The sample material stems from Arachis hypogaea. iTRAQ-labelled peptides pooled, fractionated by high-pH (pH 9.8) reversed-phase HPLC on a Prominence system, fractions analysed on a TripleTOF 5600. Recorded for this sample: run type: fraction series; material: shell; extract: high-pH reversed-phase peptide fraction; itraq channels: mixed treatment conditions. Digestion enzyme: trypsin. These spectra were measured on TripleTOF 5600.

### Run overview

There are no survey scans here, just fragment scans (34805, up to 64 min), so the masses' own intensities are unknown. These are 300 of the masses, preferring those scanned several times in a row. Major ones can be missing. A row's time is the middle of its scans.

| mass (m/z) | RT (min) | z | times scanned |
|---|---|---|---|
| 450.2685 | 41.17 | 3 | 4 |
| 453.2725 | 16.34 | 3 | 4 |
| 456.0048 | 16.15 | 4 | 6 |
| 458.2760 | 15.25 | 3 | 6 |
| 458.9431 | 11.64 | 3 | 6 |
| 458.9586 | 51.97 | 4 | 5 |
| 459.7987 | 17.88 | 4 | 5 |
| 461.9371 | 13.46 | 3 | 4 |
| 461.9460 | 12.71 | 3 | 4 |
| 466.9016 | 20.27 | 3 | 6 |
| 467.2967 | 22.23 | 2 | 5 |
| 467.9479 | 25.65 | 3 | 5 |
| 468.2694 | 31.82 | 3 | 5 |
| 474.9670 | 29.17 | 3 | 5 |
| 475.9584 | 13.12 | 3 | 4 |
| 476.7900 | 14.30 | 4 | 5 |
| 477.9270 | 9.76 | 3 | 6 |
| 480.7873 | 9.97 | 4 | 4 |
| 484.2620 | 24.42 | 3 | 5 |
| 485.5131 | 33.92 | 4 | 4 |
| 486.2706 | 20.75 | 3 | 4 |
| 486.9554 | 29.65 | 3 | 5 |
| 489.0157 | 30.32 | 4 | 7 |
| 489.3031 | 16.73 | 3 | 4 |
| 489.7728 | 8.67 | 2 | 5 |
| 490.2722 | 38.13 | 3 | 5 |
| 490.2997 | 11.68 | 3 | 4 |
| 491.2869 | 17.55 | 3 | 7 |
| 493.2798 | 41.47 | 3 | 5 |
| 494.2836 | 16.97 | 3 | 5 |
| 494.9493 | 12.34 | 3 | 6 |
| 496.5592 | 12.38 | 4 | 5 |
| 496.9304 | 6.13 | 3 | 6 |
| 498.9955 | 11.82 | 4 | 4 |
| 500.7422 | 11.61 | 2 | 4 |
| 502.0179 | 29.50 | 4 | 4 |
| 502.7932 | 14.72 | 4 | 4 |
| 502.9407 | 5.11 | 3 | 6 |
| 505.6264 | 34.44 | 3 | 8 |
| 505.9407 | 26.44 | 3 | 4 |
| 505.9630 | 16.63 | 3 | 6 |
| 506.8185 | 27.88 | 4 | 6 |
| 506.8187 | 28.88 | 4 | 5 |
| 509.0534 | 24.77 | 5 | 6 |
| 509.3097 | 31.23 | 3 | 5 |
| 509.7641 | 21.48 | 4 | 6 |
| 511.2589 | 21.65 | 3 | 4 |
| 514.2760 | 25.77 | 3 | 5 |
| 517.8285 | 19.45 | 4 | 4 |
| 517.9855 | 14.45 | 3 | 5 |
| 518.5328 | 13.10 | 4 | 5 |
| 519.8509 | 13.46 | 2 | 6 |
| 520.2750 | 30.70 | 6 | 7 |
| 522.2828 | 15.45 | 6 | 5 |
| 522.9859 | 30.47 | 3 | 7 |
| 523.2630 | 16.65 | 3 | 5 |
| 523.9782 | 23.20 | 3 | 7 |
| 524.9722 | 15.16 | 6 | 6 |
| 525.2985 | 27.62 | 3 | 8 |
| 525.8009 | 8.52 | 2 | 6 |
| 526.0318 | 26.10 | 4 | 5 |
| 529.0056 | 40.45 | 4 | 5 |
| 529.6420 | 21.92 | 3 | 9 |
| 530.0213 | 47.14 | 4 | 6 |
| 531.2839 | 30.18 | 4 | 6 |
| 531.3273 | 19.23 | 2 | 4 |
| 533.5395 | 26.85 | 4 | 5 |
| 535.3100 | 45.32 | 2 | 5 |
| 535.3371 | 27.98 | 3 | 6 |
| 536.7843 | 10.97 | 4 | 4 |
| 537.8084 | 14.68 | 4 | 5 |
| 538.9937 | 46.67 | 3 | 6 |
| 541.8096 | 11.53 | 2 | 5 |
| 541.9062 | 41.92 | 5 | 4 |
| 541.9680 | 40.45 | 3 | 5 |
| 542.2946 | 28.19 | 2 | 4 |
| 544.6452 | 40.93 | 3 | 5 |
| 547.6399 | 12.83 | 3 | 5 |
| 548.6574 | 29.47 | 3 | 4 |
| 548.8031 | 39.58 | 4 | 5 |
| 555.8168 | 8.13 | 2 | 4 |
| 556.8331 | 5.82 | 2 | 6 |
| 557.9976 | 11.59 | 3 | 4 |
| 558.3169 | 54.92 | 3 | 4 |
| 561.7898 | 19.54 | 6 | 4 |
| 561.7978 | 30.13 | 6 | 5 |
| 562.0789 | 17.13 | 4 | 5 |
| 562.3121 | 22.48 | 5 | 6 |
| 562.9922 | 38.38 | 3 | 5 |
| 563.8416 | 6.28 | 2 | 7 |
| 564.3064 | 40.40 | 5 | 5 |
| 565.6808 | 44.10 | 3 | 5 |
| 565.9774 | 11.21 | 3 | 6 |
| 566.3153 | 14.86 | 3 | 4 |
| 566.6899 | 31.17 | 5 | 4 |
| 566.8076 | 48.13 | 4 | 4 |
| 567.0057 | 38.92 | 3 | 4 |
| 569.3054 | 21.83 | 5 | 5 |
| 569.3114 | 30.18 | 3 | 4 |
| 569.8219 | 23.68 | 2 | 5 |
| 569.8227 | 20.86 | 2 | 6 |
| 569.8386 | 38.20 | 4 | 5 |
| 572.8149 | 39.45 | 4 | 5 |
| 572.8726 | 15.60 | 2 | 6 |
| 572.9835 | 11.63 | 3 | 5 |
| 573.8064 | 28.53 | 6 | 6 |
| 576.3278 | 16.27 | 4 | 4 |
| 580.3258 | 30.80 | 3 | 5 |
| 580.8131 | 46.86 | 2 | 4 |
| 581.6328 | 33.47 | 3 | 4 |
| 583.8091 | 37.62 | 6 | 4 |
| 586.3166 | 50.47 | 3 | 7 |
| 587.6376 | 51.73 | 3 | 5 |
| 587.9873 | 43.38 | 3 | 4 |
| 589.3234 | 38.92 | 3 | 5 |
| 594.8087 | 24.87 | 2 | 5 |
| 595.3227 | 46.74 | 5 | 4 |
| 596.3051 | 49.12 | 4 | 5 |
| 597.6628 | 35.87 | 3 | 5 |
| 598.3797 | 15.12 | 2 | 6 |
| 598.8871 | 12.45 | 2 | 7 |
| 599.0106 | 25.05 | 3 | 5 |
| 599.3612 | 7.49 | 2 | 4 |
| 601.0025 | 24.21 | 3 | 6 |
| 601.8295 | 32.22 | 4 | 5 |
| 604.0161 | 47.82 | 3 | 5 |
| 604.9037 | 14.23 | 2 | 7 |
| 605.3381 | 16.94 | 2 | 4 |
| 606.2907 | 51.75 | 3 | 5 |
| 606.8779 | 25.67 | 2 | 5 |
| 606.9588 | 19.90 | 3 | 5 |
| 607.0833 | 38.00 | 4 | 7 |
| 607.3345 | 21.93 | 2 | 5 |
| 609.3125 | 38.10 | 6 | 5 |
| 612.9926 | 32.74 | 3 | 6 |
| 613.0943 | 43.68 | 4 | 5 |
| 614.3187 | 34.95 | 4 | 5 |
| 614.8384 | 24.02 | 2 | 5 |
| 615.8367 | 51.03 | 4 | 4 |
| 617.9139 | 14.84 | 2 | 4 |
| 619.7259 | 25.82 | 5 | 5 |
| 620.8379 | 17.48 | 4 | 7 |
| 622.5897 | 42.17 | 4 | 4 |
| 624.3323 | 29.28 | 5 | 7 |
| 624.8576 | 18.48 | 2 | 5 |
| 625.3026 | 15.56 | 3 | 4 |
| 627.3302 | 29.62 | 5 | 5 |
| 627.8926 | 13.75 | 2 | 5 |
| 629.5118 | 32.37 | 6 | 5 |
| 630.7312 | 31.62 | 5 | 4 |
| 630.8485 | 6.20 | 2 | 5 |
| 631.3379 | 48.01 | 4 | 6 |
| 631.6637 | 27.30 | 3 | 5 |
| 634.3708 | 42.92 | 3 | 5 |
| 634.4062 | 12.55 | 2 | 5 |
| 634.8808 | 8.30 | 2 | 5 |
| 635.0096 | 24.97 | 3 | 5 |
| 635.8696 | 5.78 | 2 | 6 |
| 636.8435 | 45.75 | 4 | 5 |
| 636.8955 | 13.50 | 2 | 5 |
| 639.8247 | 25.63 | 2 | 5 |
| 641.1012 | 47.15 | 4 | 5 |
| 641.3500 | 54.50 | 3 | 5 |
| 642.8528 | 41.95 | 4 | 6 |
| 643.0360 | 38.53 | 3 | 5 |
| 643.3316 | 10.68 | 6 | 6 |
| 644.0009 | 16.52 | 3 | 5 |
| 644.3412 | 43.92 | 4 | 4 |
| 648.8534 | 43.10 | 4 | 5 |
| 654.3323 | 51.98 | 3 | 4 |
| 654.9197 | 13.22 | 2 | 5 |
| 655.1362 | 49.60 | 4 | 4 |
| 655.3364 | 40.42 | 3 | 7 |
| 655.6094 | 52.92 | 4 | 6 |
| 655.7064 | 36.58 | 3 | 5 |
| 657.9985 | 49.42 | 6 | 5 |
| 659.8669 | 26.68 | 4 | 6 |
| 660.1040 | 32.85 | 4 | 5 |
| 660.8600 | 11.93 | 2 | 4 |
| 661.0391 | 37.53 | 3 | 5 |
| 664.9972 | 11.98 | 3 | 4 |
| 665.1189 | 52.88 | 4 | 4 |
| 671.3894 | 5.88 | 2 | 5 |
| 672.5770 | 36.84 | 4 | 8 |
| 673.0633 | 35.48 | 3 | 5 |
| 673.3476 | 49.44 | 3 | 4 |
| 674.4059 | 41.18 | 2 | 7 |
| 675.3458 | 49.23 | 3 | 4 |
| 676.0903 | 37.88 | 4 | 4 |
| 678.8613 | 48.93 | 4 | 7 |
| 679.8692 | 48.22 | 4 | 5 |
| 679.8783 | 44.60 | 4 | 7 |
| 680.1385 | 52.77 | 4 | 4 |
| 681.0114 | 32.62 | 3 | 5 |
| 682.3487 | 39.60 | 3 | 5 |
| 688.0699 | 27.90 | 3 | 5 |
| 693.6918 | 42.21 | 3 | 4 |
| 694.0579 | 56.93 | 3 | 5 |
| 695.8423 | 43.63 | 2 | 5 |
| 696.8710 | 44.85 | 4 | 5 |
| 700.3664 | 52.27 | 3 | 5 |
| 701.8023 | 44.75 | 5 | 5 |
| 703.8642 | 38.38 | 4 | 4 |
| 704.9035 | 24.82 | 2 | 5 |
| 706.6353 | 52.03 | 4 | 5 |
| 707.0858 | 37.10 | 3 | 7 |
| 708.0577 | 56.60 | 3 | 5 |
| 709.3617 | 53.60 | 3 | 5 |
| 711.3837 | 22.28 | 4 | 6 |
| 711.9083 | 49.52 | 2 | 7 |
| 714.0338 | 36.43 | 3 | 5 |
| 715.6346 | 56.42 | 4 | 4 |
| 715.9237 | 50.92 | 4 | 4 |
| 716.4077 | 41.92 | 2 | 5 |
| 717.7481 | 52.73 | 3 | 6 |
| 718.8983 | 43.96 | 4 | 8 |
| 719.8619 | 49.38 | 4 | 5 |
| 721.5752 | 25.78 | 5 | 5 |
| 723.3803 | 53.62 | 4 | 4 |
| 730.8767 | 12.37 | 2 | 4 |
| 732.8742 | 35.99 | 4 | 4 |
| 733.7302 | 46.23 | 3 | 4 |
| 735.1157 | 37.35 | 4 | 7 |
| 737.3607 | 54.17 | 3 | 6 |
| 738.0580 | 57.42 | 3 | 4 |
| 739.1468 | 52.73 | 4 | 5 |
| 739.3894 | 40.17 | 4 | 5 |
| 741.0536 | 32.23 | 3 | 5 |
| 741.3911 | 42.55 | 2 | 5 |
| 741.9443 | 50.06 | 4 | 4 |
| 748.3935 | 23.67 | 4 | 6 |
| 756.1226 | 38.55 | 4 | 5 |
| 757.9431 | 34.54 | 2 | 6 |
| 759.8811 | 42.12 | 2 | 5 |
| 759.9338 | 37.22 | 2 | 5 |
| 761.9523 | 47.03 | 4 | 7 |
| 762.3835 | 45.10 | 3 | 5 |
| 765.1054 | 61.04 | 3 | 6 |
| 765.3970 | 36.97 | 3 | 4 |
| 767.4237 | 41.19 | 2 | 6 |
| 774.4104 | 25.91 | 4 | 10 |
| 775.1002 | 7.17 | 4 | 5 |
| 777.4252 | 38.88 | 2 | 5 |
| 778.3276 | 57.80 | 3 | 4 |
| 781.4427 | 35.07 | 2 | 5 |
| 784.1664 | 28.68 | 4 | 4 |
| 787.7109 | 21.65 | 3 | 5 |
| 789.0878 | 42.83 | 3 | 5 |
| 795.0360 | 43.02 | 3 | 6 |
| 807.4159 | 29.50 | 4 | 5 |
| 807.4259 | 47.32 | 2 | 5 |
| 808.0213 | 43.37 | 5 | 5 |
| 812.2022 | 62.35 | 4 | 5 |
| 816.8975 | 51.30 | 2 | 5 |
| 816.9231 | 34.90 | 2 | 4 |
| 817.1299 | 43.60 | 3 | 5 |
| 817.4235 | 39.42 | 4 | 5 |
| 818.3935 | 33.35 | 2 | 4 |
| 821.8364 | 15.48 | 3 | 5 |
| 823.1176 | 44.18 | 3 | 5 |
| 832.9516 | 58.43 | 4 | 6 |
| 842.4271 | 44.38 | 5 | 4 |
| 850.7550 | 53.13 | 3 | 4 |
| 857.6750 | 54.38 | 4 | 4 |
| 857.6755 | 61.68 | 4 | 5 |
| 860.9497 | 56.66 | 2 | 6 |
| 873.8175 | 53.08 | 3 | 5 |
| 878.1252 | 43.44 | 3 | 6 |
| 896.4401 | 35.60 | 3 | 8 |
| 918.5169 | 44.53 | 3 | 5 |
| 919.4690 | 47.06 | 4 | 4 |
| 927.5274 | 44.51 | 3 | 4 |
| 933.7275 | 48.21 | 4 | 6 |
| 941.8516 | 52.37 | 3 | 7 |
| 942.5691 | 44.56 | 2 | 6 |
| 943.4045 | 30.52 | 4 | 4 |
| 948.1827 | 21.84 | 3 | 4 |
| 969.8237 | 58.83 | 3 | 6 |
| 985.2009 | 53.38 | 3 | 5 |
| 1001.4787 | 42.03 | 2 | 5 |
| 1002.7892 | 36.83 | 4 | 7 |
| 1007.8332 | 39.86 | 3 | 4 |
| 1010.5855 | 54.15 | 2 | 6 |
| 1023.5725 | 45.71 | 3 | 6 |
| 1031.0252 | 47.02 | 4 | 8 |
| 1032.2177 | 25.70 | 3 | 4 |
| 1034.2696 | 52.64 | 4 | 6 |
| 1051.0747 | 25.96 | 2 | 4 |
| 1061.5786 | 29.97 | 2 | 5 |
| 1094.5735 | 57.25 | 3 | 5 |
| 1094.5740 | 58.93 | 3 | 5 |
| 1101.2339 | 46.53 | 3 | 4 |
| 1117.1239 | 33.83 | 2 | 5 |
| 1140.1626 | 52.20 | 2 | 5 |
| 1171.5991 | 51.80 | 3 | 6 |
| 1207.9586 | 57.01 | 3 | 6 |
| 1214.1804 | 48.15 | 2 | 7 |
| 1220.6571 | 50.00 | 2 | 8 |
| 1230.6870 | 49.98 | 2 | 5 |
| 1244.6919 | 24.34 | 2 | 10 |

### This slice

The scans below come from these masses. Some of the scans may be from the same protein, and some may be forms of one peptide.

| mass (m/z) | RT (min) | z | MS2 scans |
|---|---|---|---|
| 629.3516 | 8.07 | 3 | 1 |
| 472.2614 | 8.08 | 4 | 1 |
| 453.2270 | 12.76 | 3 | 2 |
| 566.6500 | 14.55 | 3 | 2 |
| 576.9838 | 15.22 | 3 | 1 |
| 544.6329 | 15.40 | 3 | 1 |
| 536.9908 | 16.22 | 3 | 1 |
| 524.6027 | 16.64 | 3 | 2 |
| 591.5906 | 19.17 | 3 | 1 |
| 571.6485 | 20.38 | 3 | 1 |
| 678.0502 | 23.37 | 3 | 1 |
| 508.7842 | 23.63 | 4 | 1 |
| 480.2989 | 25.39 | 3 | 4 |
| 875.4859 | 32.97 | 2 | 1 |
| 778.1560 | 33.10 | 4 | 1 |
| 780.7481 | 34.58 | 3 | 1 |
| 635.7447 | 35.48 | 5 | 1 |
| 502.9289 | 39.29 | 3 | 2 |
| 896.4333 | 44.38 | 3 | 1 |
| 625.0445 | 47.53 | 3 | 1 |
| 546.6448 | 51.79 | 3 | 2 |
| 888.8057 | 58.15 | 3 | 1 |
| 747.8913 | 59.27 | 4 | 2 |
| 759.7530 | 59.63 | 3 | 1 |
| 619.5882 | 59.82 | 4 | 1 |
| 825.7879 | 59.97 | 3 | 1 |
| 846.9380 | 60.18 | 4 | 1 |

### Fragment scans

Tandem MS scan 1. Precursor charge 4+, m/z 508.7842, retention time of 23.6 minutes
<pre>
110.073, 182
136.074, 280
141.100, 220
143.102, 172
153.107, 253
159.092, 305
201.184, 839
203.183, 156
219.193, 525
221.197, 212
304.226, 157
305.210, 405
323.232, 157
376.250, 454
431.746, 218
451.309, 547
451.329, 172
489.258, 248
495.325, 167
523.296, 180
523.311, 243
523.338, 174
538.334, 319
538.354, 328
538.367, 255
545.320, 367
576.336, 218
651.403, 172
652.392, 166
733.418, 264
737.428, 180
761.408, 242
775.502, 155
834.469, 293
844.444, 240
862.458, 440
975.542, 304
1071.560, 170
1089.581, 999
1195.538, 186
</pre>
What each peak is: 538.354: y2 +SK(itraq8), 376.250: b1 +(itraq8)-A, 523.311: b2 +F, 737.428: b4 +VD, 495.325: a2, 305.210: tag ion
Call: (itraq8)-AFVDSGAQSTIISK(itraq8)
Estimated probability: 90%
Source protein: DNA damage-inducible protein 1 (Ahy_B01g051988, A0A445AN92)

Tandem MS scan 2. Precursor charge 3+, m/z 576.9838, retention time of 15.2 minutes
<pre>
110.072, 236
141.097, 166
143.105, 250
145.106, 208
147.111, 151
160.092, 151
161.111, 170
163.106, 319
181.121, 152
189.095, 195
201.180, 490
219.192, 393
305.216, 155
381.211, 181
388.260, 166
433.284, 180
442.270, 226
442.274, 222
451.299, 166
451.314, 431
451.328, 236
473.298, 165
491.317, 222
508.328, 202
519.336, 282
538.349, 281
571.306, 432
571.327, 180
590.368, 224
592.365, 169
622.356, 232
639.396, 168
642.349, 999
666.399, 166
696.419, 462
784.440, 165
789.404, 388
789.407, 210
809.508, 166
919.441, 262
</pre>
What each peak is: 451.314: y1 +K(itraq8), 538.349: y2 +S, 639.396: y3 +T, 696.419: y4 +G, 809.508: y5 +L, 442.270: b1 +(itraq8)-H, 571.306: b2 +E, 642.349: b3 +A, 789.407: b4 +F, 110.072: imm(H)
Call: (itraq8)-HEAFMLGTSK(itraq8)
Estimated probability: 99%
Source protein: PPIase cyclophilin-type domain-containing protein (Ahy_B09g098852, A0A444XSF3)

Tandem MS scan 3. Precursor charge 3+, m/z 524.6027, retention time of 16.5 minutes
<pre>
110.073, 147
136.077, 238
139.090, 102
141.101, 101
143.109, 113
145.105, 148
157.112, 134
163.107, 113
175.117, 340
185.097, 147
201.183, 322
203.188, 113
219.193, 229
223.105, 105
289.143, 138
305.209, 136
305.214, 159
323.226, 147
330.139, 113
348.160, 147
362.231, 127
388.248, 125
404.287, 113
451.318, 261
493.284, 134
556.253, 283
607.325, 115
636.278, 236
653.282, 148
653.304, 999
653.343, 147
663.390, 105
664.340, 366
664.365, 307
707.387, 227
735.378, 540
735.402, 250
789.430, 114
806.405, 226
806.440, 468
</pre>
What each peak is: 175.117: y1 +R, 556.253: y4 +SYM, 653.304: y5 +P, 493.284: b2 +(itraq8)-TS, 607.325: b4 +GG, 664.365: b5 +G, 735.402: b6 +A, 806.440: b7 +A, 636.278: y5-NH3, 136.077: imm(Y), 305.209: tag ion
Call: (itraq8)-TSGGGAALPSYMR
Estimated probability: 99%
Source protein: Enoyl reductase (ER) domain-containing protein (Ahy_A03g012282, A0A445DSZ0)

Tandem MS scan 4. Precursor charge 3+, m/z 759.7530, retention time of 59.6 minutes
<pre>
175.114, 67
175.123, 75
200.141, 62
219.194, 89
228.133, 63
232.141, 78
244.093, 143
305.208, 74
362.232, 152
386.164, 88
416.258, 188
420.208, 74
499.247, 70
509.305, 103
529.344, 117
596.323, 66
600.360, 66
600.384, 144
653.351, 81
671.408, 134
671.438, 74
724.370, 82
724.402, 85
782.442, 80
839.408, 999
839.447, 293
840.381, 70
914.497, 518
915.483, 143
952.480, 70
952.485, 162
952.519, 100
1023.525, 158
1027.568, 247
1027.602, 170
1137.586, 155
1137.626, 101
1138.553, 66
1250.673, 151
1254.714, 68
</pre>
What each peak is: 232.141: y2 +GR, 416.258: y4 +LA, 529.344: y5 +I, 600.384: y6 +A, 671.408: y7 +A, 914.497: y9 +NE, 1027.602: y10 +L, 1254.714: y12 +NL, 362.232: b1 +(itraq8)-G, 509.305: b2 +F, 596.323: b3 +S, 653.351: b4 +G, 724.402: b5 +A, 839.408: b6 +D, 952.519: b7 +L, 1023.525: b8 +A, 1137.586: b9 +N, 1250.673: b10 +L, 782.442: y8-H2O, 228.133: int(NL), 244.093: int(NE), 386.164: int(NEAA)
Call: (itraq8)-GFSGADLANLLNEAAILAGR
Estimated probability: 99%
Source protein: AAA+ ATPase domain-containing protein (Ahy_A03g010386, A0A445DM32)

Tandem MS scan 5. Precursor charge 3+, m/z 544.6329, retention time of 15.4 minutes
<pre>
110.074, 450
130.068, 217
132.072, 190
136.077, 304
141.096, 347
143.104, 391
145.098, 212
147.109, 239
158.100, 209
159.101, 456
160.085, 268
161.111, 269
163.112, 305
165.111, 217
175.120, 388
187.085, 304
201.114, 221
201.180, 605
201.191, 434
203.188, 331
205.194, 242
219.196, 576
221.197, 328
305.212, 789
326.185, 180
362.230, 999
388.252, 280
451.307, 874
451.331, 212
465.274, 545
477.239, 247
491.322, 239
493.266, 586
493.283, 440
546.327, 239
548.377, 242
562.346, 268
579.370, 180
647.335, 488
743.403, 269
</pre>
What each peak is: 579.370: y2 +QK(itraq8), 362.230: b1 +(itraq8)-G, 493.283: b2 +M, 562.346: y2-NH3, 465.274: a2, 305.212: tag ion
Call: (itraq8)-GMPGFSTAQK(itraq8)
Estimated probability: 90%
Source protein: Isovaleryl-CoA dehydrogenase, mitochondrial (Ahy_B03g068491, A0A445A9V4)

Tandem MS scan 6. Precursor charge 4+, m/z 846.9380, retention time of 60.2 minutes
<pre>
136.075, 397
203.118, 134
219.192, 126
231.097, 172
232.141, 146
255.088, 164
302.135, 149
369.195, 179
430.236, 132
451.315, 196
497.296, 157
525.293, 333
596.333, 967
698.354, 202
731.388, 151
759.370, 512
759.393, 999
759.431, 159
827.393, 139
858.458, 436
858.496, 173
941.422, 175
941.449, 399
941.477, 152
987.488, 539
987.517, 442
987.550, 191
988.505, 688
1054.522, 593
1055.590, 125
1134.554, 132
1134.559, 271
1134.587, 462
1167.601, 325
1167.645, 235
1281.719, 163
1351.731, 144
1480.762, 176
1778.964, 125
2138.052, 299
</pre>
What each peak is: 232.141: y2 +GR, 369.195: y3 +H, 698.354: y6 +SEL, 827.393: y7 +E, 941.449: y8 +N, 1054.522: y9 +L, 1167.601: y10 +L, 1351.731: y12 +AL, 1480.762: y13 +E, 1778.964: y16 +AVQ, 2138.052: y19 +ETE, 525.293: b2 +(itraq8)-GY, 596.333: b3 +A, 759.393: b4 +Y, 858.458: b5 +V, 987.517: b6 +E, 1134.587: b7 +F, 497.296: a2, 231.097: int(ET), 302.135: int(TEA), 136.075: imm(Y)
Call: (itraq8)-GYAYVEFIETEAVQEALLLNESELHGR
Estimated probability: 99%
Source protein: RRM domain-containing protein (Ahy_B10g101233, A0A444WYX1)

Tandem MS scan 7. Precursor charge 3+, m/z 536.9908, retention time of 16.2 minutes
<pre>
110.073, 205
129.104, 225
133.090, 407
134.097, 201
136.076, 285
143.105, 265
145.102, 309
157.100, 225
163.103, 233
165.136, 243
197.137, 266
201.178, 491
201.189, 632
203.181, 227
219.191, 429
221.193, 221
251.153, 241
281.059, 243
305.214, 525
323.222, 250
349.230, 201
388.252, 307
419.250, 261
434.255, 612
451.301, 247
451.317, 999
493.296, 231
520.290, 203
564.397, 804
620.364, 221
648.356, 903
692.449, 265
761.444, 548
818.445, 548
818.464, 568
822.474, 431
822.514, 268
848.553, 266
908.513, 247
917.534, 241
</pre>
What each peak is: 451.317: y1 +K(itraq8), 564.397: y2 +I, 692.449: y3 +Q, 848.553: y5 +GV, 648.356: b3 +(itraq8)-TNQ, 761.444: b4 +L, 818.464: b5 +G, 917.534: b6 +V, 620.364: a3, 305.214: tag ion
Call: (itraq8)-TNQLGVQIK(itraq8)
Estimated probability: 99%
Source protein: FACT complex subunit SSRP1 (Ahy_B10g105445, A0A444X808)

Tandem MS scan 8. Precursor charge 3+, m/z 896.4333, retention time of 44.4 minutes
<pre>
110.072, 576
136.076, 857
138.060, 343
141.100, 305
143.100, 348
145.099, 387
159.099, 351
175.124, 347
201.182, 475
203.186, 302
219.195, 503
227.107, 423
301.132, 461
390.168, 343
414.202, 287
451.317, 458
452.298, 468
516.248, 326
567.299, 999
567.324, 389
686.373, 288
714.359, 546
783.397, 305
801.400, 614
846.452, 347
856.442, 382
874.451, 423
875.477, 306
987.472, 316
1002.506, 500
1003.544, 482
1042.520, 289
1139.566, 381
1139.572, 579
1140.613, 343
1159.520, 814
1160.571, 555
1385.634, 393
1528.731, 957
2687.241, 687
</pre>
What each peak is: 874.451: y7, 1002.506: y8 +Q, 1139.572: y9 +H, 1528.731: y12 +PEY, 567.299: b2 +(itraq8)-FD, 714.359: b3 +F, 801.400: b4 +S, 987.472: b5 +W, 1159.520: b7 +GD, 1385.634: b9 +PE, 856.442: y7-H2O, 783.397: b4-H2O, 686.373: a3, 2687.241: precursor, 110.072: imm(H), 136.076: imm(Y)
Call: (itraq8)-FDFSWGDPEYHQETLENLR
Estimated probability: 90%
Source protein: Pyruvate kinase (Ahy_B09g098675, A0A444XSJ2)

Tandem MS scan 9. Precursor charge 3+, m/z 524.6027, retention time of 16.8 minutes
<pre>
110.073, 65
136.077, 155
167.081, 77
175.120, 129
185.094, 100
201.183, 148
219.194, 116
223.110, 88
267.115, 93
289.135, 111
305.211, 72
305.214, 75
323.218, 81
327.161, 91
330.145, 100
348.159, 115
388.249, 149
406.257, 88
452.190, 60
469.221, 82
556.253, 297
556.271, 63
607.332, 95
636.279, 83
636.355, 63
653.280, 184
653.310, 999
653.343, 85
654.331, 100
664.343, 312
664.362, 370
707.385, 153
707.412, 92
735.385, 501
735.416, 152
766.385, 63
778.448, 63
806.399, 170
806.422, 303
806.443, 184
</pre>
The same precursor as scan 3 and at about the same time. Recurring here: that scan's b4, b5, b6, b7, y1, y4 and y5.
What each peak is: 175.120: y1 +R, 469.221: y3 +YM, 556.253: y4 +S, 653.310: y5 +P, 327.161: y5^2+, 766.385: y6 +L, 406.257: b1 +(itraq8)-T, 607.332: b4 +SGG, 664.362: b5 +G, 735.385: b6 +A, 806.422: b7 +A, 289.135: y2-NH3, 452.190: y3-NH3, 636.279: y5-NH3, 636.355: a5, 136.077: imm(Y), 305.211: tag ion
Call: (itraq8)-TSGGGAALPSYMR
Estimated probability: 99%
Source protein: Enoyl reductase (ER) domain-containing protein (Ahy_A03g012282, A0A445DSZ0)

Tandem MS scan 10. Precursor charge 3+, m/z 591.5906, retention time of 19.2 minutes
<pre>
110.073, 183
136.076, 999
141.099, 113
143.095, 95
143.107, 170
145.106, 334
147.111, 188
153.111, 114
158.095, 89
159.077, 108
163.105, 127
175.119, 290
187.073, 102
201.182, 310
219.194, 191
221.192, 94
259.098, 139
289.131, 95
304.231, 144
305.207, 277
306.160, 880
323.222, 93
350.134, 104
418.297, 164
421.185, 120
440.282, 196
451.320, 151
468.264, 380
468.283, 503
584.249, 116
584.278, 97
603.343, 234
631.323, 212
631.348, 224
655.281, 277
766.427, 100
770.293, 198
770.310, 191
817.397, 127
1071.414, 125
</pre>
What each peak is: 175.119: y1 +R, 306.160: y2 +M, 421.185: y3 +D, 584.249: y4 +Y, 655.281: y5 +A, 770.310: y6 +D, 1071.414: y9 +DGE, 468.283: b1 +(itraq8)-Y, 631.348: b2 +Y, 817.397: b4 +AD, 158.095: y1-NH3, 289.131: y2-NH3, 440.282: a1, 603.343: a2, 159.077: int(AD-CO), 187.073: int(AD), 350.134: int(YAD), 136.076: imm(Y)
Call: (itraq8)-YYADGEDAYDMR
Estimated probability: 99%
Source protein: N-acetyltransferase domain-containing protein (Ahy_A08g040438, A0A445BZ70)

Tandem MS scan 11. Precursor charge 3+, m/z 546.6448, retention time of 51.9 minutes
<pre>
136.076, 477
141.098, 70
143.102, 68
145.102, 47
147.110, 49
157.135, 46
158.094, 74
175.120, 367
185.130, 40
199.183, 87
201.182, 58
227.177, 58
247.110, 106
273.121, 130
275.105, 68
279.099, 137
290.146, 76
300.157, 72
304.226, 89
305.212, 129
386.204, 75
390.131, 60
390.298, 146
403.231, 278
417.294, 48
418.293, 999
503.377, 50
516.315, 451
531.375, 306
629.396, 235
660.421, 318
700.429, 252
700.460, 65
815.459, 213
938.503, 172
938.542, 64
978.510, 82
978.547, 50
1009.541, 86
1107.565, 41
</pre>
What each peak is: 175.120: y1 +R, 290.146: y2 +D, 403.231: y3 +L, 516.315: y4 +L, 629.396: y5 +L, 700.429: y6 +A, 815.459: y7 +D, 978.510: y8 +Y, 1107.565: y9 +E, 418.293: b1 +(itraq8)-L, 531.375: b2 +I, 660.421: b3 +E, 938.503: b5 +YD, 1009.541: b6 +A, 158.094: y1-NH3, 273.121: y2-NH3, 386.204: y3-NH3, 390.298: a1, 503.377: a2, 157.135: int(AL-CO), 185.130: int(AL), 227.177: int(LL), 279.099: int(YD), 136.076: imm(Y), 305.212: tag ion
Call: (itraq8)-LIEYDALLLDR
Estimated probability: 99%
Source protein: phosphoenolpyruvate carboxylase (Ahy_A07g037253, A0A445CI83)

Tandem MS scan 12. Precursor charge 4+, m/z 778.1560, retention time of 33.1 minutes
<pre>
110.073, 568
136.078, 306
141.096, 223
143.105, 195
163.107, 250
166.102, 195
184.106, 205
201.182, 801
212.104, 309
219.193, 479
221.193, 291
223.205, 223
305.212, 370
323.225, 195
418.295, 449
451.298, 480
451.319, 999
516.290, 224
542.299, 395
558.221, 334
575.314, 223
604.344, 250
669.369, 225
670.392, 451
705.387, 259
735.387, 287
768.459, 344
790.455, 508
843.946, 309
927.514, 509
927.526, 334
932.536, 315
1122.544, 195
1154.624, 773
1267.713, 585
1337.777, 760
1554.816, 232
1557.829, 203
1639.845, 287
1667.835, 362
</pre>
What each peak is: 451.319: y1 +K(itraq8), 768.459: y4 +VSM, 418.295: b1 +(itraq8)-L, 790.455: b5, 927.514: b6 +H, 542.299: b8^2+ +VG, 1154.624: b9 +A, 1267.713: b10 +L, 1667.835: b14-H2O, 110.073: imm(H), 305.212: tag ion
Call: (itraq8)-LISGDHVGALAMSEPNSGSDVVSMK(itraq8)
Estimated probability: 90%
Source protein: Isovaleryl-CoA dehydrogenase, mitochondrial (Ahy_B03g068491, A0A445A9V4)

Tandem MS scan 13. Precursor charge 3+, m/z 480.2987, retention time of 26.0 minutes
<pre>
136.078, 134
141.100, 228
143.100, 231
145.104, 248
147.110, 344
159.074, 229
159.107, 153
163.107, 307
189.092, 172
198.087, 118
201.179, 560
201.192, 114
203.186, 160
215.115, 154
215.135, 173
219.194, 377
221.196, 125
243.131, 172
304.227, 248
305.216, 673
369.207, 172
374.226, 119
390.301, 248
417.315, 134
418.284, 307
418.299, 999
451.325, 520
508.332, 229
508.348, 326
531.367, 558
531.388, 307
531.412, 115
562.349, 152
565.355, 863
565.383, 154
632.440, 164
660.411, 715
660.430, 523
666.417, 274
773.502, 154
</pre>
What each peak is: 451.325: y1 +K(itraq8), 508.332: y2 +G, 565.355: y3 +G, 666.417: y4 +T, 418.299: b1 +(itraq8)-I, 531.388: b2 +I, 660.430: b3 +E, 773.502: b4 +I, 390.301: a1, 632.440: a3, 305.216: tag ion
Call: (itraq8)-IIEITGGK(itraq8)
Estimated probability: 80%
Other candidates: (itraq8)-LLEITGGK(itraq8) 20%
Mass alone cannot separate the I and L versions.
Source protein: Enoyl reductase (ER) domain-containing protein (Ahy_A03g012282, A0A445DSZ0)

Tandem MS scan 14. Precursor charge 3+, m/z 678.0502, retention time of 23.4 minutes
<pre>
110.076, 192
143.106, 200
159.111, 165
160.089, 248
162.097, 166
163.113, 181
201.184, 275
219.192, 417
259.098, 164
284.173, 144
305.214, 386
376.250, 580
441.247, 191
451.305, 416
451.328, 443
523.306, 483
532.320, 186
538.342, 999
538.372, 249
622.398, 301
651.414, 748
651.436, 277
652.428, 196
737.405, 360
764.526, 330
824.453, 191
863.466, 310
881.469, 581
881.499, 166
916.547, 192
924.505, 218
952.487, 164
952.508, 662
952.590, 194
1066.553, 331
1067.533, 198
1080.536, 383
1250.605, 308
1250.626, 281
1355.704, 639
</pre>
What each peak is: 538.342: y2 +SK(itraq8), 651.436: y3 +I, 764.526: y4 +I, 952.590: y6 +ST, 376.250: b1 +(itraq8)-A, 622.398: b3 +FV, 737.405: b4 +D, 824.453: b5 +S, 881.469: b6 +G, 952.508: b7 +A, 532.320: y7-NH3^2+, 863.466: b6-H2O, 1250.626: b10-H2O, 924.505: a7, 305.214: tag ion
Call: (itraq8)-AFVDSGAQSTIISK(itraq8)
Estimated probability: 99%
Source protein: DNA damage-inducible protein 1 (Ahy_B01g051988, A0A445AN92)

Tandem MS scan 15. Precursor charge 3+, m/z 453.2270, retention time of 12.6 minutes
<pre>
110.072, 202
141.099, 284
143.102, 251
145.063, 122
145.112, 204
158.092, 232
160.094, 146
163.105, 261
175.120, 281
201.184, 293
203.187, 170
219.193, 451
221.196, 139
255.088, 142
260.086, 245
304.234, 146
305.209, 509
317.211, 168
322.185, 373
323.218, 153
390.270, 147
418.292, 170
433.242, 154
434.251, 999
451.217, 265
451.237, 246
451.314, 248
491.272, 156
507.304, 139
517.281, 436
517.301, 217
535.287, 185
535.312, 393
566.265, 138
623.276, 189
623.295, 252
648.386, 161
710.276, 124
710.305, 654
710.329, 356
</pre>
What each peak is: 175.120: y1 +R, 322.185: y2 +F, 451.237: y3 +E, 566.265: y4 +D, 623.276: y5 +G, 710.305: y6 +S, 434.251: b1 +(itraq8)-E, 535.312: b2 +T, 648.386: b3 +I, 158.092: y1-NH3, 517.301: b2-H2O, 507.304: a2, 260.086: int(SGD)
Call: (itraq8)-ETISGDEFR
Estimated probability: 80%
Other candidates: (itraq8)-ETLSGDEFR 20%
Mass alone cannot separate the I and L versions.
Source protein: AAA+ ATPase domain-containing protein (Ahy_A03g010386, A0A445DM32)

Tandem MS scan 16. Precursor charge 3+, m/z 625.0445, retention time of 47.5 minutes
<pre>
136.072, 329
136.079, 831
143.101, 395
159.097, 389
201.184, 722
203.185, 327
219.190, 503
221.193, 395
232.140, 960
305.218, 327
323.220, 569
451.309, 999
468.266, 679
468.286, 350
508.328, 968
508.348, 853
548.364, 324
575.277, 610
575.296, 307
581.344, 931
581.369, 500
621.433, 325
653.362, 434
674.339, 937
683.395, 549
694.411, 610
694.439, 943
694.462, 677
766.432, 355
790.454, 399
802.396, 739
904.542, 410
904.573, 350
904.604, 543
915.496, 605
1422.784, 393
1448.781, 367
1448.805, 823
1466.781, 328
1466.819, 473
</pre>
What each peak is: 451.309: y1 +K(itraq8), 508.348: y2 +G, 621.433: y3 +L, 581.369: b2 +(itraq8)-YL, 694.439: b3 +L, 904.573: b5 +PL, 136.079: imm(Y)
Call: (itraq8)-YLLPLYANLGK(itraq8)
Estimated probability: 99%
Source protein: PROP1-like PPR domain-containing protein (Ahy_A06g026902, A0A445CM17)

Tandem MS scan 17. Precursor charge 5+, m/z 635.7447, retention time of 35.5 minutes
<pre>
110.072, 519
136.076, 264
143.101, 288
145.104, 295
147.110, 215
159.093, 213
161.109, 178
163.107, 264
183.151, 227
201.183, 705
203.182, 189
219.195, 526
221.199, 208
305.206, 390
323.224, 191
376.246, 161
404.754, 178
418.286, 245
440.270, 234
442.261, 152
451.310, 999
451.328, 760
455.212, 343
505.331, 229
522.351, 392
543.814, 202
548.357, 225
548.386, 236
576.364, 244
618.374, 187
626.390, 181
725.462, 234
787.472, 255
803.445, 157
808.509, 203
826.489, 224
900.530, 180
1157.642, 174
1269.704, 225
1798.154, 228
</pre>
What each peak is: 451.310: y1 +K(itraq8), 522.351: y2 +A, 442.261: b1 +(itraq8)-H, 626.390: b3 +LA, 725.462: b4 +V, 826.489: b5 +T, 543.814: b7^2+ +PY, 1157.642: b8 +A, 505.331: y2-NH3, 808.509: b5-H2O, 404.754: b5-H2O^2+, 455.212: int(PIED), 110.072: imm(H), 136.076: imm(Y)
Call: (itraq8)-HLAVTPYATSSVPIEDVASPAELAK(itraq8)
Estimated probability: 90%
Source protein: Nuclear pore complex protein (Ahy_A09g042844, A0A445BGY9)

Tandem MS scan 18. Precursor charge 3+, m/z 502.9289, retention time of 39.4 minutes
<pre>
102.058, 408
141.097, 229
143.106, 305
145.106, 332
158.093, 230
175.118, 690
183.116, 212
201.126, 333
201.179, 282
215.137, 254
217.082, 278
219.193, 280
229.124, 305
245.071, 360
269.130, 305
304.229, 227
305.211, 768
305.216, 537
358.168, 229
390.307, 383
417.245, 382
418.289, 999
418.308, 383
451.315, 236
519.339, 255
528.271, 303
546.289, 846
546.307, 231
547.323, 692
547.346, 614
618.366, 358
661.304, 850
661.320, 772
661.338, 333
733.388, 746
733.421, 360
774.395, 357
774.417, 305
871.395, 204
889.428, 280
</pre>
What each peak is: 175.118: y1 +R, 417.245: y3 +LE, 546.289: y4 +E, 661.320: y5 +D, 774.395: y6 +L, 889.428: y7 +D, 418.289: b1 +(itraq8)-L, 547.346: b2 +E, 618.366: b3 +A, 158.093: y1-NH3, 528.271: y4-H2O, 390.307: a1, 519.339: a2, 305.211: tag ion
Call: (itraq8)-LEADLDELER
Estimated probability: 99%
Source protein: oligopeptidase A (Ahy_A03g011221, A0A445DQ26)

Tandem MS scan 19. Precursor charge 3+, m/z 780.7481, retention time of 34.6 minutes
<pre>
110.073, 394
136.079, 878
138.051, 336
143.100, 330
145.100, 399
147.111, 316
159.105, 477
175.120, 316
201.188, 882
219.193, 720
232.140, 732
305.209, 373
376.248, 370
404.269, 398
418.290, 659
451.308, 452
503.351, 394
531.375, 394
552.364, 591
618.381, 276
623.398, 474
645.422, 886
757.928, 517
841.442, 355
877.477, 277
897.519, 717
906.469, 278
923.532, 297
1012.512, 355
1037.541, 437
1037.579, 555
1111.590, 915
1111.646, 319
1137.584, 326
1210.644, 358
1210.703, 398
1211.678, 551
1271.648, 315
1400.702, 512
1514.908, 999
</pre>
What each peak is: 451.308: y1 +K(itraq8), 552.364: y2 +T, 623.398: y3 +A, 418.290: b1 +(itraq8)-L, 531.375: b2 +L, 645.422: b3 +N, 1037.541: b6 +YNN(deam), 1271.648: b8 +YA, 1400.702: b9 +E, 923.532: y6-NH3, 305.209: tag ion
Call: (itraq8)-LLNYNN(deam)YAEVSMATK(itraq8)
Estimated probability: 55%
Other candidates: (itraq8)-LLNYN(deam)NYAEVSMATK(itraq8) 40%
The doubt is over which residue is modified.
Source protein: oligopeptidase A (Ahy_A03g011221, A0A445DQ26)

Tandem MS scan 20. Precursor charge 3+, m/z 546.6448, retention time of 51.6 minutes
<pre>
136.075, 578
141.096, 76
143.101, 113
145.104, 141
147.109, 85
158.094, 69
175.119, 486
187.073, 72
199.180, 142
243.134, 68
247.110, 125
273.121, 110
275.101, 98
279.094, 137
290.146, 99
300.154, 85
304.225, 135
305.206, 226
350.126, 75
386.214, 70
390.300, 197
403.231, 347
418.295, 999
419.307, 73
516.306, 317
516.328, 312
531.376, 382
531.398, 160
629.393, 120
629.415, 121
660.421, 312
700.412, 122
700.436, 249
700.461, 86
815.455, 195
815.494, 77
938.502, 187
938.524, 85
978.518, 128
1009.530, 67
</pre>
Same precursor as scan 11 and at about the same time. Shared peaks include that scan's y1, y2, y3, y4, y5, y6, y7 and y8.
What each peak is: 175.119: y1 +R, 290.146: y2 +D, 403.231: y3 +L, 516.306: y4 +L, 629.393: y5 +L, 700.436: y6 +A, 815.455: y7 +D, 978.518: y8 +Y, 418.295: b1 +(itraq8)-L, 531.376: b2 +I, 660.421: b3 +E, 938.524: b5 +YD, 158.094: y1-NH3, 273.121: y2-NH3, 390.300: a1, 243.134: int(IE), 279.094: int(YD), 300.154: int(DAL), 136.075: imm(Y)
Call: (itraq8)-LIEYDALLLDR
Estimated probability: 99%
Source protein: phosphoenolpyruvate carboxylase (Ahy_A07g037253, A0A445CI83)

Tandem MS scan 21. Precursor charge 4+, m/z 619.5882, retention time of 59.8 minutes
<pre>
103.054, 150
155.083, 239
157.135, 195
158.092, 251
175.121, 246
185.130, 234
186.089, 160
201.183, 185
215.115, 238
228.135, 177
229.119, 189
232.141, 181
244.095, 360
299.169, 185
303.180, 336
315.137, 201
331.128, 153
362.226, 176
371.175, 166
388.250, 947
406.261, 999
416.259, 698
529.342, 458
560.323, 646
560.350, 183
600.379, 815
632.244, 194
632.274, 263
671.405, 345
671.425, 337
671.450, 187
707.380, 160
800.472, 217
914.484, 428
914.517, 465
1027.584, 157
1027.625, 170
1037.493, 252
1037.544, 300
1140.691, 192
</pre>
Against scan 4, this peptide measures about 198.09 Da heavier. Shared peaks include scan 4's y2, y4, y5, y6, y9 and y10.
What each peak is: 175.121: y1 +R, 232.141: y2 +G, 303.180: y3 +A, 416.259: y4 +L, 529.342: y5 +I, 600.379: y6 +A, 671.425: y7 +A, 800.472: y8 +E, 914.517: y9 +N, 1027.584: y10 +L, 1140.691: y11 +L, 406.261: b1 +(itraq8)-T, 158.092: y1-NH3, 215.115: y2-NH3, 155.083: int(PG), 157.135: int(LA-CO), 185.130: int(LA), 186.089: int(AN), 228.135: int(NL), 229.119: int(DL), 244.095: int(NE), 331.128: int(SGAD)
Call: (itraq8)-TPGFSGADLANLLNEAAILAGR
Estimated probability: 99%
Source protein: AAA+ ATPase domain-containing protein (Ahy_A03g010386, A0A445DM32)

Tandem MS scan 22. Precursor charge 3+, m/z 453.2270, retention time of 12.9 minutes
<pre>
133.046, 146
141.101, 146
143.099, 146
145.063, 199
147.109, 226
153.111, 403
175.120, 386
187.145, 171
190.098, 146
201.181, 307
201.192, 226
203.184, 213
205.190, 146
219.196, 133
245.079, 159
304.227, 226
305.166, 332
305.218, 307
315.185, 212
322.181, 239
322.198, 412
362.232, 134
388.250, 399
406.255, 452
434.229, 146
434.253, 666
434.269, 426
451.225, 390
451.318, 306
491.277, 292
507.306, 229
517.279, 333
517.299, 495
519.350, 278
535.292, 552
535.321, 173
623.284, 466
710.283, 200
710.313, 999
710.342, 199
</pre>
What each peak is: 175.120: y1 +R, 451.225: y3 +EF, 623.284: y5 +GD, 710.313: y6 +S, 434.253: b1 +(itraq8)-E, 535.292: b2 +T, 305.166: y2-NH3, 517.299: b2-H2O, 406.255: a1, 507.306: a2, 245.079: int(DE)
Call: (itraq8)-ETISGDEFR
Estimated probability: 80%
Other candidates: (itraq8)-ETLSGDEFR 20%
Mass alone cannot separate the I and L versions.
Source protein: AAA+ ATPase domain-containing protein (Ahy_A03g010386, A0A445DM32)

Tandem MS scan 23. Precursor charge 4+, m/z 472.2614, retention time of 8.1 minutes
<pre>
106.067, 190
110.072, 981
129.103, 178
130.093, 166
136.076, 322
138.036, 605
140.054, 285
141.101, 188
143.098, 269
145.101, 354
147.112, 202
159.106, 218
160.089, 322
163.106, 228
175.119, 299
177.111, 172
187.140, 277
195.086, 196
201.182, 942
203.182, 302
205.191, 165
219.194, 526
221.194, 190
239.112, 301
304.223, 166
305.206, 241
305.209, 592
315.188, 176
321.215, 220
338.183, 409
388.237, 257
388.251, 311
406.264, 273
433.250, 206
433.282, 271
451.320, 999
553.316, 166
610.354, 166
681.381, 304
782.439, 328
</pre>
What each peak is: 451.320: y1 +K(itraq8), 406.264: b1 +(itraq8)-T, 610.354: b3 +FG, 782.439: b5 +AT, 110.072: imm(H)
Call: (itraq8)-TFGATHTINSTK(itraq8)
Estimated probability: 90%
Source protein: Enoyl reductase (ER) domain-containing protein (Ahy_A03g012282, A0A445DSZ0)

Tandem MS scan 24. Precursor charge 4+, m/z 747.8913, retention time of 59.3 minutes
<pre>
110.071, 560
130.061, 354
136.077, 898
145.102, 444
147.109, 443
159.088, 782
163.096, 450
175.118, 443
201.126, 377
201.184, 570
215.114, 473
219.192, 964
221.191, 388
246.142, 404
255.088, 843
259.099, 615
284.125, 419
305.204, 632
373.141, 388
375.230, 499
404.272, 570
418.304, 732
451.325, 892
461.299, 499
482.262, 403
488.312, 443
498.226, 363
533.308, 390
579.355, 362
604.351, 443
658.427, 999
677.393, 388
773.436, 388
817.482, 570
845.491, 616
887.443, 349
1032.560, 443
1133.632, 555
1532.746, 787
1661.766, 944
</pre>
What each peak is: 175.118: y1 +R, 375.230: y3 +LS, 488.312: y4 +I, 658.427: y6 +GI, 773.436: y7 +D, 418.304: b1 +(itraq8)-I, 887.443: b13^2+, 110.071: imm(H)
Call: (itraq8)-IENAEGLTHFDEILQEADGIILSR picked at isotope +1
Estimated probability: 30%
Source protein: a variant or close relative of Pyruvate kinase (Ahy_B09g098675, A0A444XSJ2), if the peptide is right

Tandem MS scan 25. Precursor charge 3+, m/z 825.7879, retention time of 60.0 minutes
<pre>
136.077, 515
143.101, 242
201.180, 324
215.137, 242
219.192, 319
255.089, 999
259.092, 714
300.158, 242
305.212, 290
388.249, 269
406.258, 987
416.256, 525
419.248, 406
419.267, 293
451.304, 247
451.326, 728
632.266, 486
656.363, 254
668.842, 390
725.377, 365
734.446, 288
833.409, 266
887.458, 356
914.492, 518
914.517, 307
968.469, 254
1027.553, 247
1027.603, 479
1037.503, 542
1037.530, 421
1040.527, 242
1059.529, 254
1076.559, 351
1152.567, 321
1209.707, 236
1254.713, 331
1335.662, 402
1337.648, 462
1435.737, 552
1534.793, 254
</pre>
The same neutral mass as scan 21, in a different charge state and at about the same time. Shared peaks include that scan's b1, y4, y9 and y10.
What each peak is: 416.256: y4, 914.517: y9, 1027.603: y10 +L, 1254.713: y12 +NL, 406.258: b1 +(itraq8)-T, 1037.530: b8, 1335.662: b11 +LAN, 305.212: tag ion
Call: (itraq8)-TPGFSGADLANLLNEAAILAGR
Estimated probability: 90%
Source protein: AAA+ ATPase domain-containing protein (Ahy_A03g010386, A0A445DM32)

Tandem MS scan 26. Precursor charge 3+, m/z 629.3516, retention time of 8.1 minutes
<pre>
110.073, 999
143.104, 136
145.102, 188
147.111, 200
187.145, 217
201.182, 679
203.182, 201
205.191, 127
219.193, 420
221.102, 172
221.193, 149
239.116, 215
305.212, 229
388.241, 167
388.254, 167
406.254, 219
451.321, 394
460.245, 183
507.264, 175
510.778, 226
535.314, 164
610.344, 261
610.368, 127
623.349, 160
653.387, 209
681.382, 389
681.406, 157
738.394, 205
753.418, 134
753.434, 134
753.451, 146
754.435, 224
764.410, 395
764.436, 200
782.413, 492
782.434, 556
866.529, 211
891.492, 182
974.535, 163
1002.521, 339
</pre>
The same neutral mass as scan 23, at another charge and at about the same time. Recurring here: scan 23's b1, b3, b5 and y1.
What each peak is: 451.321: y1 +K(itraq8), 753.434: y4 +NST, 866.529: y5 +I, 406.254: b1 +(itraq8)-T, 610.344: b3 +FG, 681.382: b4 +A, 782.434: b5 +T, 460.245: b6^2+ +H, 510.778: b7^2+ +T, 535.314: b2-H2O, 764.436: b5-H2O, 1002.521: b7-H2O, 653.387: a4, 754.435: a5, 623.349: precursor-H2O^3+, 110.073: imm(H), 305.212: tag ion
Call: (itraq8)-TFGATHTINSTK(itraq8)
Estimated probability: 99%
Source protein: Enoyl reductase (ER) domain-containing protein (Ahy_A03g012282, A0A445DSZ0)

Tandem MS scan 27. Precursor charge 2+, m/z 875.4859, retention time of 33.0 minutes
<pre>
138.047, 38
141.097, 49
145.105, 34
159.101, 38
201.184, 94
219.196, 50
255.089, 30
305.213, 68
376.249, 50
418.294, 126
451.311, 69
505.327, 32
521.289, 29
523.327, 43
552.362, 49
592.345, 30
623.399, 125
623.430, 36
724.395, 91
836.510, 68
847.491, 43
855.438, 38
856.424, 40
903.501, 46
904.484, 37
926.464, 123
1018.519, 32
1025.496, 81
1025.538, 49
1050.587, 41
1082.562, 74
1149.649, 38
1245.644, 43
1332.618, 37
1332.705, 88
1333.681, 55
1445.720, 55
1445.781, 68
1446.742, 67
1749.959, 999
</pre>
What each peak is: nothing assigned
Call: none found

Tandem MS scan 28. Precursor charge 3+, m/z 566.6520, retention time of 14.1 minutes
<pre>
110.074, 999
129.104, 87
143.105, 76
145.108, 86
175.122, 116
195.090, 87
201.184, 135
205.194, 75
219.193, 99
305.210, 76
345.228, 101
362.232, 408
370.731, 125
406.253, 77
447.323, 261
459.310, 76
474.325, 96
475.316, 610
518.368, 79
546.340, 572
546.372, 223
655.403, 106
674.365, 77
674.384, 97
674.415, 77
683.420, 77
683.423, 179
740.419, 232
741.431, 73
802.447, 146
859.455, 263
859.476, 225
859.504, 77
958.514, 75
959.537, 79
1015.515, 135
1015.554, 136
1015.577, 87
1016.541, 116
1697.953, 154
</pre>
What each peak is: 175.122: y1 +R, 345.228: y3 +LG, 674.384: y6 +SEI, 802.447: y7 +Q, 859.455: y8 +G, 958.514: y9 +V, 1015.554: y10 +G, 362.232: b1 +(itraq8)-G, 475.316: b2 +I, 683.420: b4 +AH, 447.323: a2, 518.368: a3, 1697.953: precursor, 110.074: imm(H), 305.210: tag ion
Call: (itraq8)-GIAHGVGQSEILGR
Estimated probability: 99%
Source protein: DNA damage-inducible protein 1 (Ahy_B01g051988, A0A445AN92)

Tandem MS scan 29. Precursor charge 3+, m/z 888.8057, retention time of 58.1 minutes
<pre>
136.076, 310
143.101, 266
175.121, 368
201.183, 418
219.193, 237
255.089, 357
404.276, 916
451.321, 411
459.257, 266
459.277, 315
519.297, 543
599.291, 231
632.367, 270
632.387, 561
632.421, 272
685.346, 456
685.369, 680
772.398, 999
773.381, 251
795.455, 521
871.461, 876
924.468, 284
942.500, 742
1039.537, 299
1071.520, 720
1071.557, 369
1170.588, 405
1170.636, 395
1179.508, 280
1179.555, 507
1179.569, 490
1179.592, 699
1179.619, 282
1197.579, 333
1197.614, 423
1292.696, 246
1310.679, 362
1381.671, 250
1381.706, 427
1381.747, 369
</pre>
What each peak is: 175.121: y1 +R, 685.369: y6, 772.398: y7 +S, 871.461: y8 +V, 942.500: y9 +A, 1071.557: y10 +E, 1170.588: y11 +V, 404.276: b1 +(itraq8)-V, 632.387: b3 +DL, 795.455: b4 +Y, 1039.537: b6 +EN(deam), 1197.579: b8 +GT, 1310.679: b9 +I, 1381.706: b10 +A, 1179.592: b8-H2O, 136.076: imm(Y)
Call: (itraq8)-VDLYEN(deam)GTIAIVEAVSPELGNR
Estimated probability: 98%
Source protein: AAA+ ATPase domain-containing protein (Ahy_A03g010386, A0A445DM32)

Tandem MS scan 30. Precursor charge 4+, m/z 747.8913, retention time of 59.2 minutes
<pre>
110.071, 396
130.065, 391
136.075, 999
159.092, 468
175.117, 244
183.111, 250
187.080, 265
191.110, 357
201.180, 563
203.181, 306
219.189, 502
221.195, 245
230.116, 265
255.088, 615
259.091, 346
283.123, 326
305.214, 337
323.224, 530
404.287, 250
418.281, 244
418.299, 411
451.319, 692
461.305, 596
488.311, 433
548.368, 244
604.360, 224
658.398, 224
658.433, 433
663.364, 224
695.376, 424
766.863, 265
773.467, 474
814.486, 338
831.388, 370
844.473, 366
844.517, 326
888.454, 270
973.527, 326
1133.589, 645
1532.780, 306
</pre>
What each peak is: 175.117: y1 +R, 488.311: y4 +ILS, 658.433: y6 +GI, 844.473: y8 +AD, 973.527: y9 +E, 418.299: b1 +(itraq8)-I, 1133.589: b8, 1532.780: b11 +HFD, 766.863: b11^2+, 831.388: b12^2+ +E, 110.071: imm(H)
Call: (itraq8)-IEN(deam)AEGLTHFDEILQEADGIILSR
Estimated probability: 75%
Source protein: a variant or close relative of Pyruvate kinase (Ahy_B09g098675, A0A444XSJ2), if the peptide is right

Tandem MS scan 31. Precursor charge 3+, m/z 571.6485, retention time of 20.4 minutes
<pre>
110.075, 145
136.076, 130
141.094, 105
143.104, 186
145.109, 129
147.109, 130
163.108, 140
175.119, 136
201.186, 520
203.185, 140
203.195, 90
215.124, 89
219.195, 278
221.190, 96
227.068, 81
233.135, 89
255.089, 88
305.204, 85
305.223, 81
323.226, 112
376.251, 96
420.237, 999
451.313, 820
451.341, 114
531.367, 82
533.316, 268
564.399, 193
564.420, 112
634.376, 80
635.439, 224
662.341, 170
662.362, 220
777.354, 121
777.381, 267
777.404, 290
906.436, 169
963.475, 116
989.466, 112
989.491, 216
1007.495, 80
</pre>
What each peak is: 451.313: y1 +K(itraq8), 564.399: y2 +L, 635.439: y3 +A, 420.237: b1 +(itraq8)-D, 533.316: b2 +I, 662.362: b3 +E, 777.404: b4 +D, 906.436: b5 +E, 1007.495: b6 +T, 989.466: b6-H2O, 634.376: a3
Call: (itraq8)-DIEDETAALK(itraq8)
Estimated probability: 99%
Source protein: RRM domain-containing protein (Ahy_B10g101233, A0A444WYX1)

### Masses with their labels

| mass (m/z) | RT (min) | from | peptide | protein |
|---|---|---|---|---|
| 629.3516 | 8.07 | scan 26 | (itraq8)-TFGATHTINSTK(itraq8) | Enoyl reductase (ER) domain-containing protein (A0A445DSZ0) |
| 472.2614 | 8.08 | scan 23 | (itraq8)-TFGATHTINSTK(itraq8) | Enoyl reductase (ER) domain-containing protein (A0A445DSZ0) |
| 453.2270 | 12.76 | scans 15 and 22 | (itraq8)-ETISGDEFR (I or L uncertain) | AAA+ ATPase domain-containing protein (A0A445DM32) |
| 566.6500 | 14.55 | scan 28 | (itraq8)-GIAHGVGQSEILGR | DNA damage-inducible protein 1 (A0A445AN92) |
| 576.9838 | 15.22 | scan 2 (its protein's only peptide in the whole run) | (itraq8)-HEAFMLGTSK(itraq8) | PPIase cyclophilin-type domain-containing protein (A0A444XSF3) (rests on one peptide) |
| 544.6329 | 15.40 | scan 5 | (itraq8)-GMPGFSTAQK(itraq8) | Isovaleryl-CoA dehydrogenase, mitochondrial (A0A445A9V4) |
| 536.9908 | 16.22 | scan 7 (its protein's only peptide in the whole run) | (itraq8)-TNQLGVQIK(itraq8) | FACT complex subunit SSRP1 (A0A444X808) (rests on one peptide) |
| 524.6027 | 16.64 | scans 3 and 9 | (itraq8)-TSGGGAALPSYMR | Enoyl reductase (ER) domain-containing protein (A0A445DSZ0) |
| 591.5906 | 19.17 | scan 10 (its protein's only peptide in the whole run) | (itraq8)-YYADGEDAYDMR | N-acetyltransferase domain-containing protein (A0A445BZ70) (rests on one peptide) |
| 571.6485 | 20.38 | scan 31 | (itraq8)-DIEDETAALK(itraq8) | RRM domain-containing protein (A0A444WYX1) |
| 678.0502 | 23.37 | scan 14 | (itraq8)-AFVDSGAQSTIISK(itraq8) | DNA damage-inducible protein 1 (A0A445AN92) |
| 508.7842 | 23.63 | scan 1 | (itraq8)-AFVDSGAQSTIISK(itraq8) | DNA damage-inducible protein 1 (A0A445AN92) |
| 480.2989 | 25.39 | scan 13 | (itraq8)-IIEITGGK(itraq8) (I or L uncertain) | Enoyl reductase (ER) domain-containing protein (A0A445DSZ0) |
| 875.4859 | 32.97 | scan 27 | no label | - |
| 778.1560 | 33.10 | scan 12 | (itraq8)-LISGDHVGALAMSEPNSGSDVVSMK(itraq8) | Isovaleryl-CoA dehydrogenase, mitochondrial (A0A445A9V4) |
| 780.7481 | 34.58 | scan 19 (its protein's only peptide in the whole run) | (itraq8)-LLNYNN(deam)YAEVSMATK(itraq8) (site uncertain) | oligopeptidase A (A0A445DQ26) (rests on one peptide) |
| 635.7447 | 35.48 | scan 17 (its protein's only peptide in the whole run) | (itraq8)-HLAVTPYATSSVPIEDVASPAELAK(itraq8) | Nuclear pore complex protein (A0A445BGY9) (rests on one peptide) |
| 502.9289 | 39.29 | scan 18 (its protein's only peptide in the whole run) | (itraq8)-LEADLDELER | oligopeptidase A (A0A445DQ26) (rests on one peptide) |
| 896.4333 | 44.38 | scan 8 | (itraq8)-FDFSWGDPEYHQETLENLR | Pyruvate kinase (A0A444XSJ2) |
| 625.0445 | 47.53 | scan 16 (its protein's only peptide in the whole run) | (itraq8)-YLLPLYANLGK(itraq8) | PROP1-like PPR domain-containing protein (A0A445CM17) (rests on one peptide) |
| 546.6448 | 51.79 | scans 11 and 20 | (itraq8)-LIEYDALLLDR | phosphoenolpyruvate carboxylase (A0A445CI83) |
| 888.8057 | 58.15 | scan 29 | (itraq8)-VDLYEN(deam)GTIAIVEAVSPELGNR | AAA+ ATPase domain-containing protein (A0A445DM32) |
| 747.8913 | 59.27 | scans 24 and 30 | (itraq8)-IEN(deam)AEGLTHFDEILQEADGIILSR (uncertain) | a variant or close relative of Pyruvate kinase (A0A444XSJ2), if the peptide is right |
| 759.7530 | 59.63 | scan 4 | (itraq8)-GFSGADLANLLNEAAILAGR | AAA+ ATPase domain-containing protein (A0A445DM32) |
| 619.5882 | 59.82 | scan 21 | (itraq8)-TPGFSGADLANLLNEAAILAGR | AAA+ ATPase domain-containing protein (A0A445DM32) |
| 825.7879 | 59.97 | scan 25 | (itraq8)-TPGFSGADLANLLNEAAILAGR | AAA+ ATPase domain-containing protein (A0A445DM32) |
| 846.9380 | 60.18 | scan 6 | (itraq8)-GYAYVEFIETEAVQEALLLNESELHGR | RRM domain-containing protein (A0A444WYX1) |

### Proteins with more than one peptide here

- Scans 1, 14 and 28: 2 peptides of DNA damage-inducible protein 1 (Ahy_B01g051988, A0A445AN92). These scans cover residues 219-232 and 250-263 of its 413 residues.
- Scans 3, 9, 13, 23 and 26: 3 peptides of Enoyl reductase (ER) domain-containing protein (Ahy_A03g012282, A0A445DSZ0). These scans cover residues 48-60, 291-302 and 309-316 of its 430 residues.
- Scans 4, 15, 21, 22, 25 and 29: 4 peptides of AAA+ ATPase domain-containing protein (Ahy_A03g010386, A0A445DM32). These scans cover residues 121-142, 439-460 and 667-675 of its 700 residues.
- Scans 5 and 12: 2 peptides of Isovaleryl-CoA dehydrogenase, mitochondrial (Ahy_B03g068491, A0A445A9V4). These scans cover residues 147-171 and 222-231 of its 414 residues.
- Scans 6 and 31: 2 peptides of RRM domain-containing protein (Ahy_B10g101233, A0A444WYX1). These scans cover residues 27-36 and 109-135 of its 196 residues.
- Scans 18 and 19: 2 peptides of oligopeptidase A (Ahy_A03g011221, A0A445DQ26). These scans cover residues 39-48 and 318-332 of its 739 residues.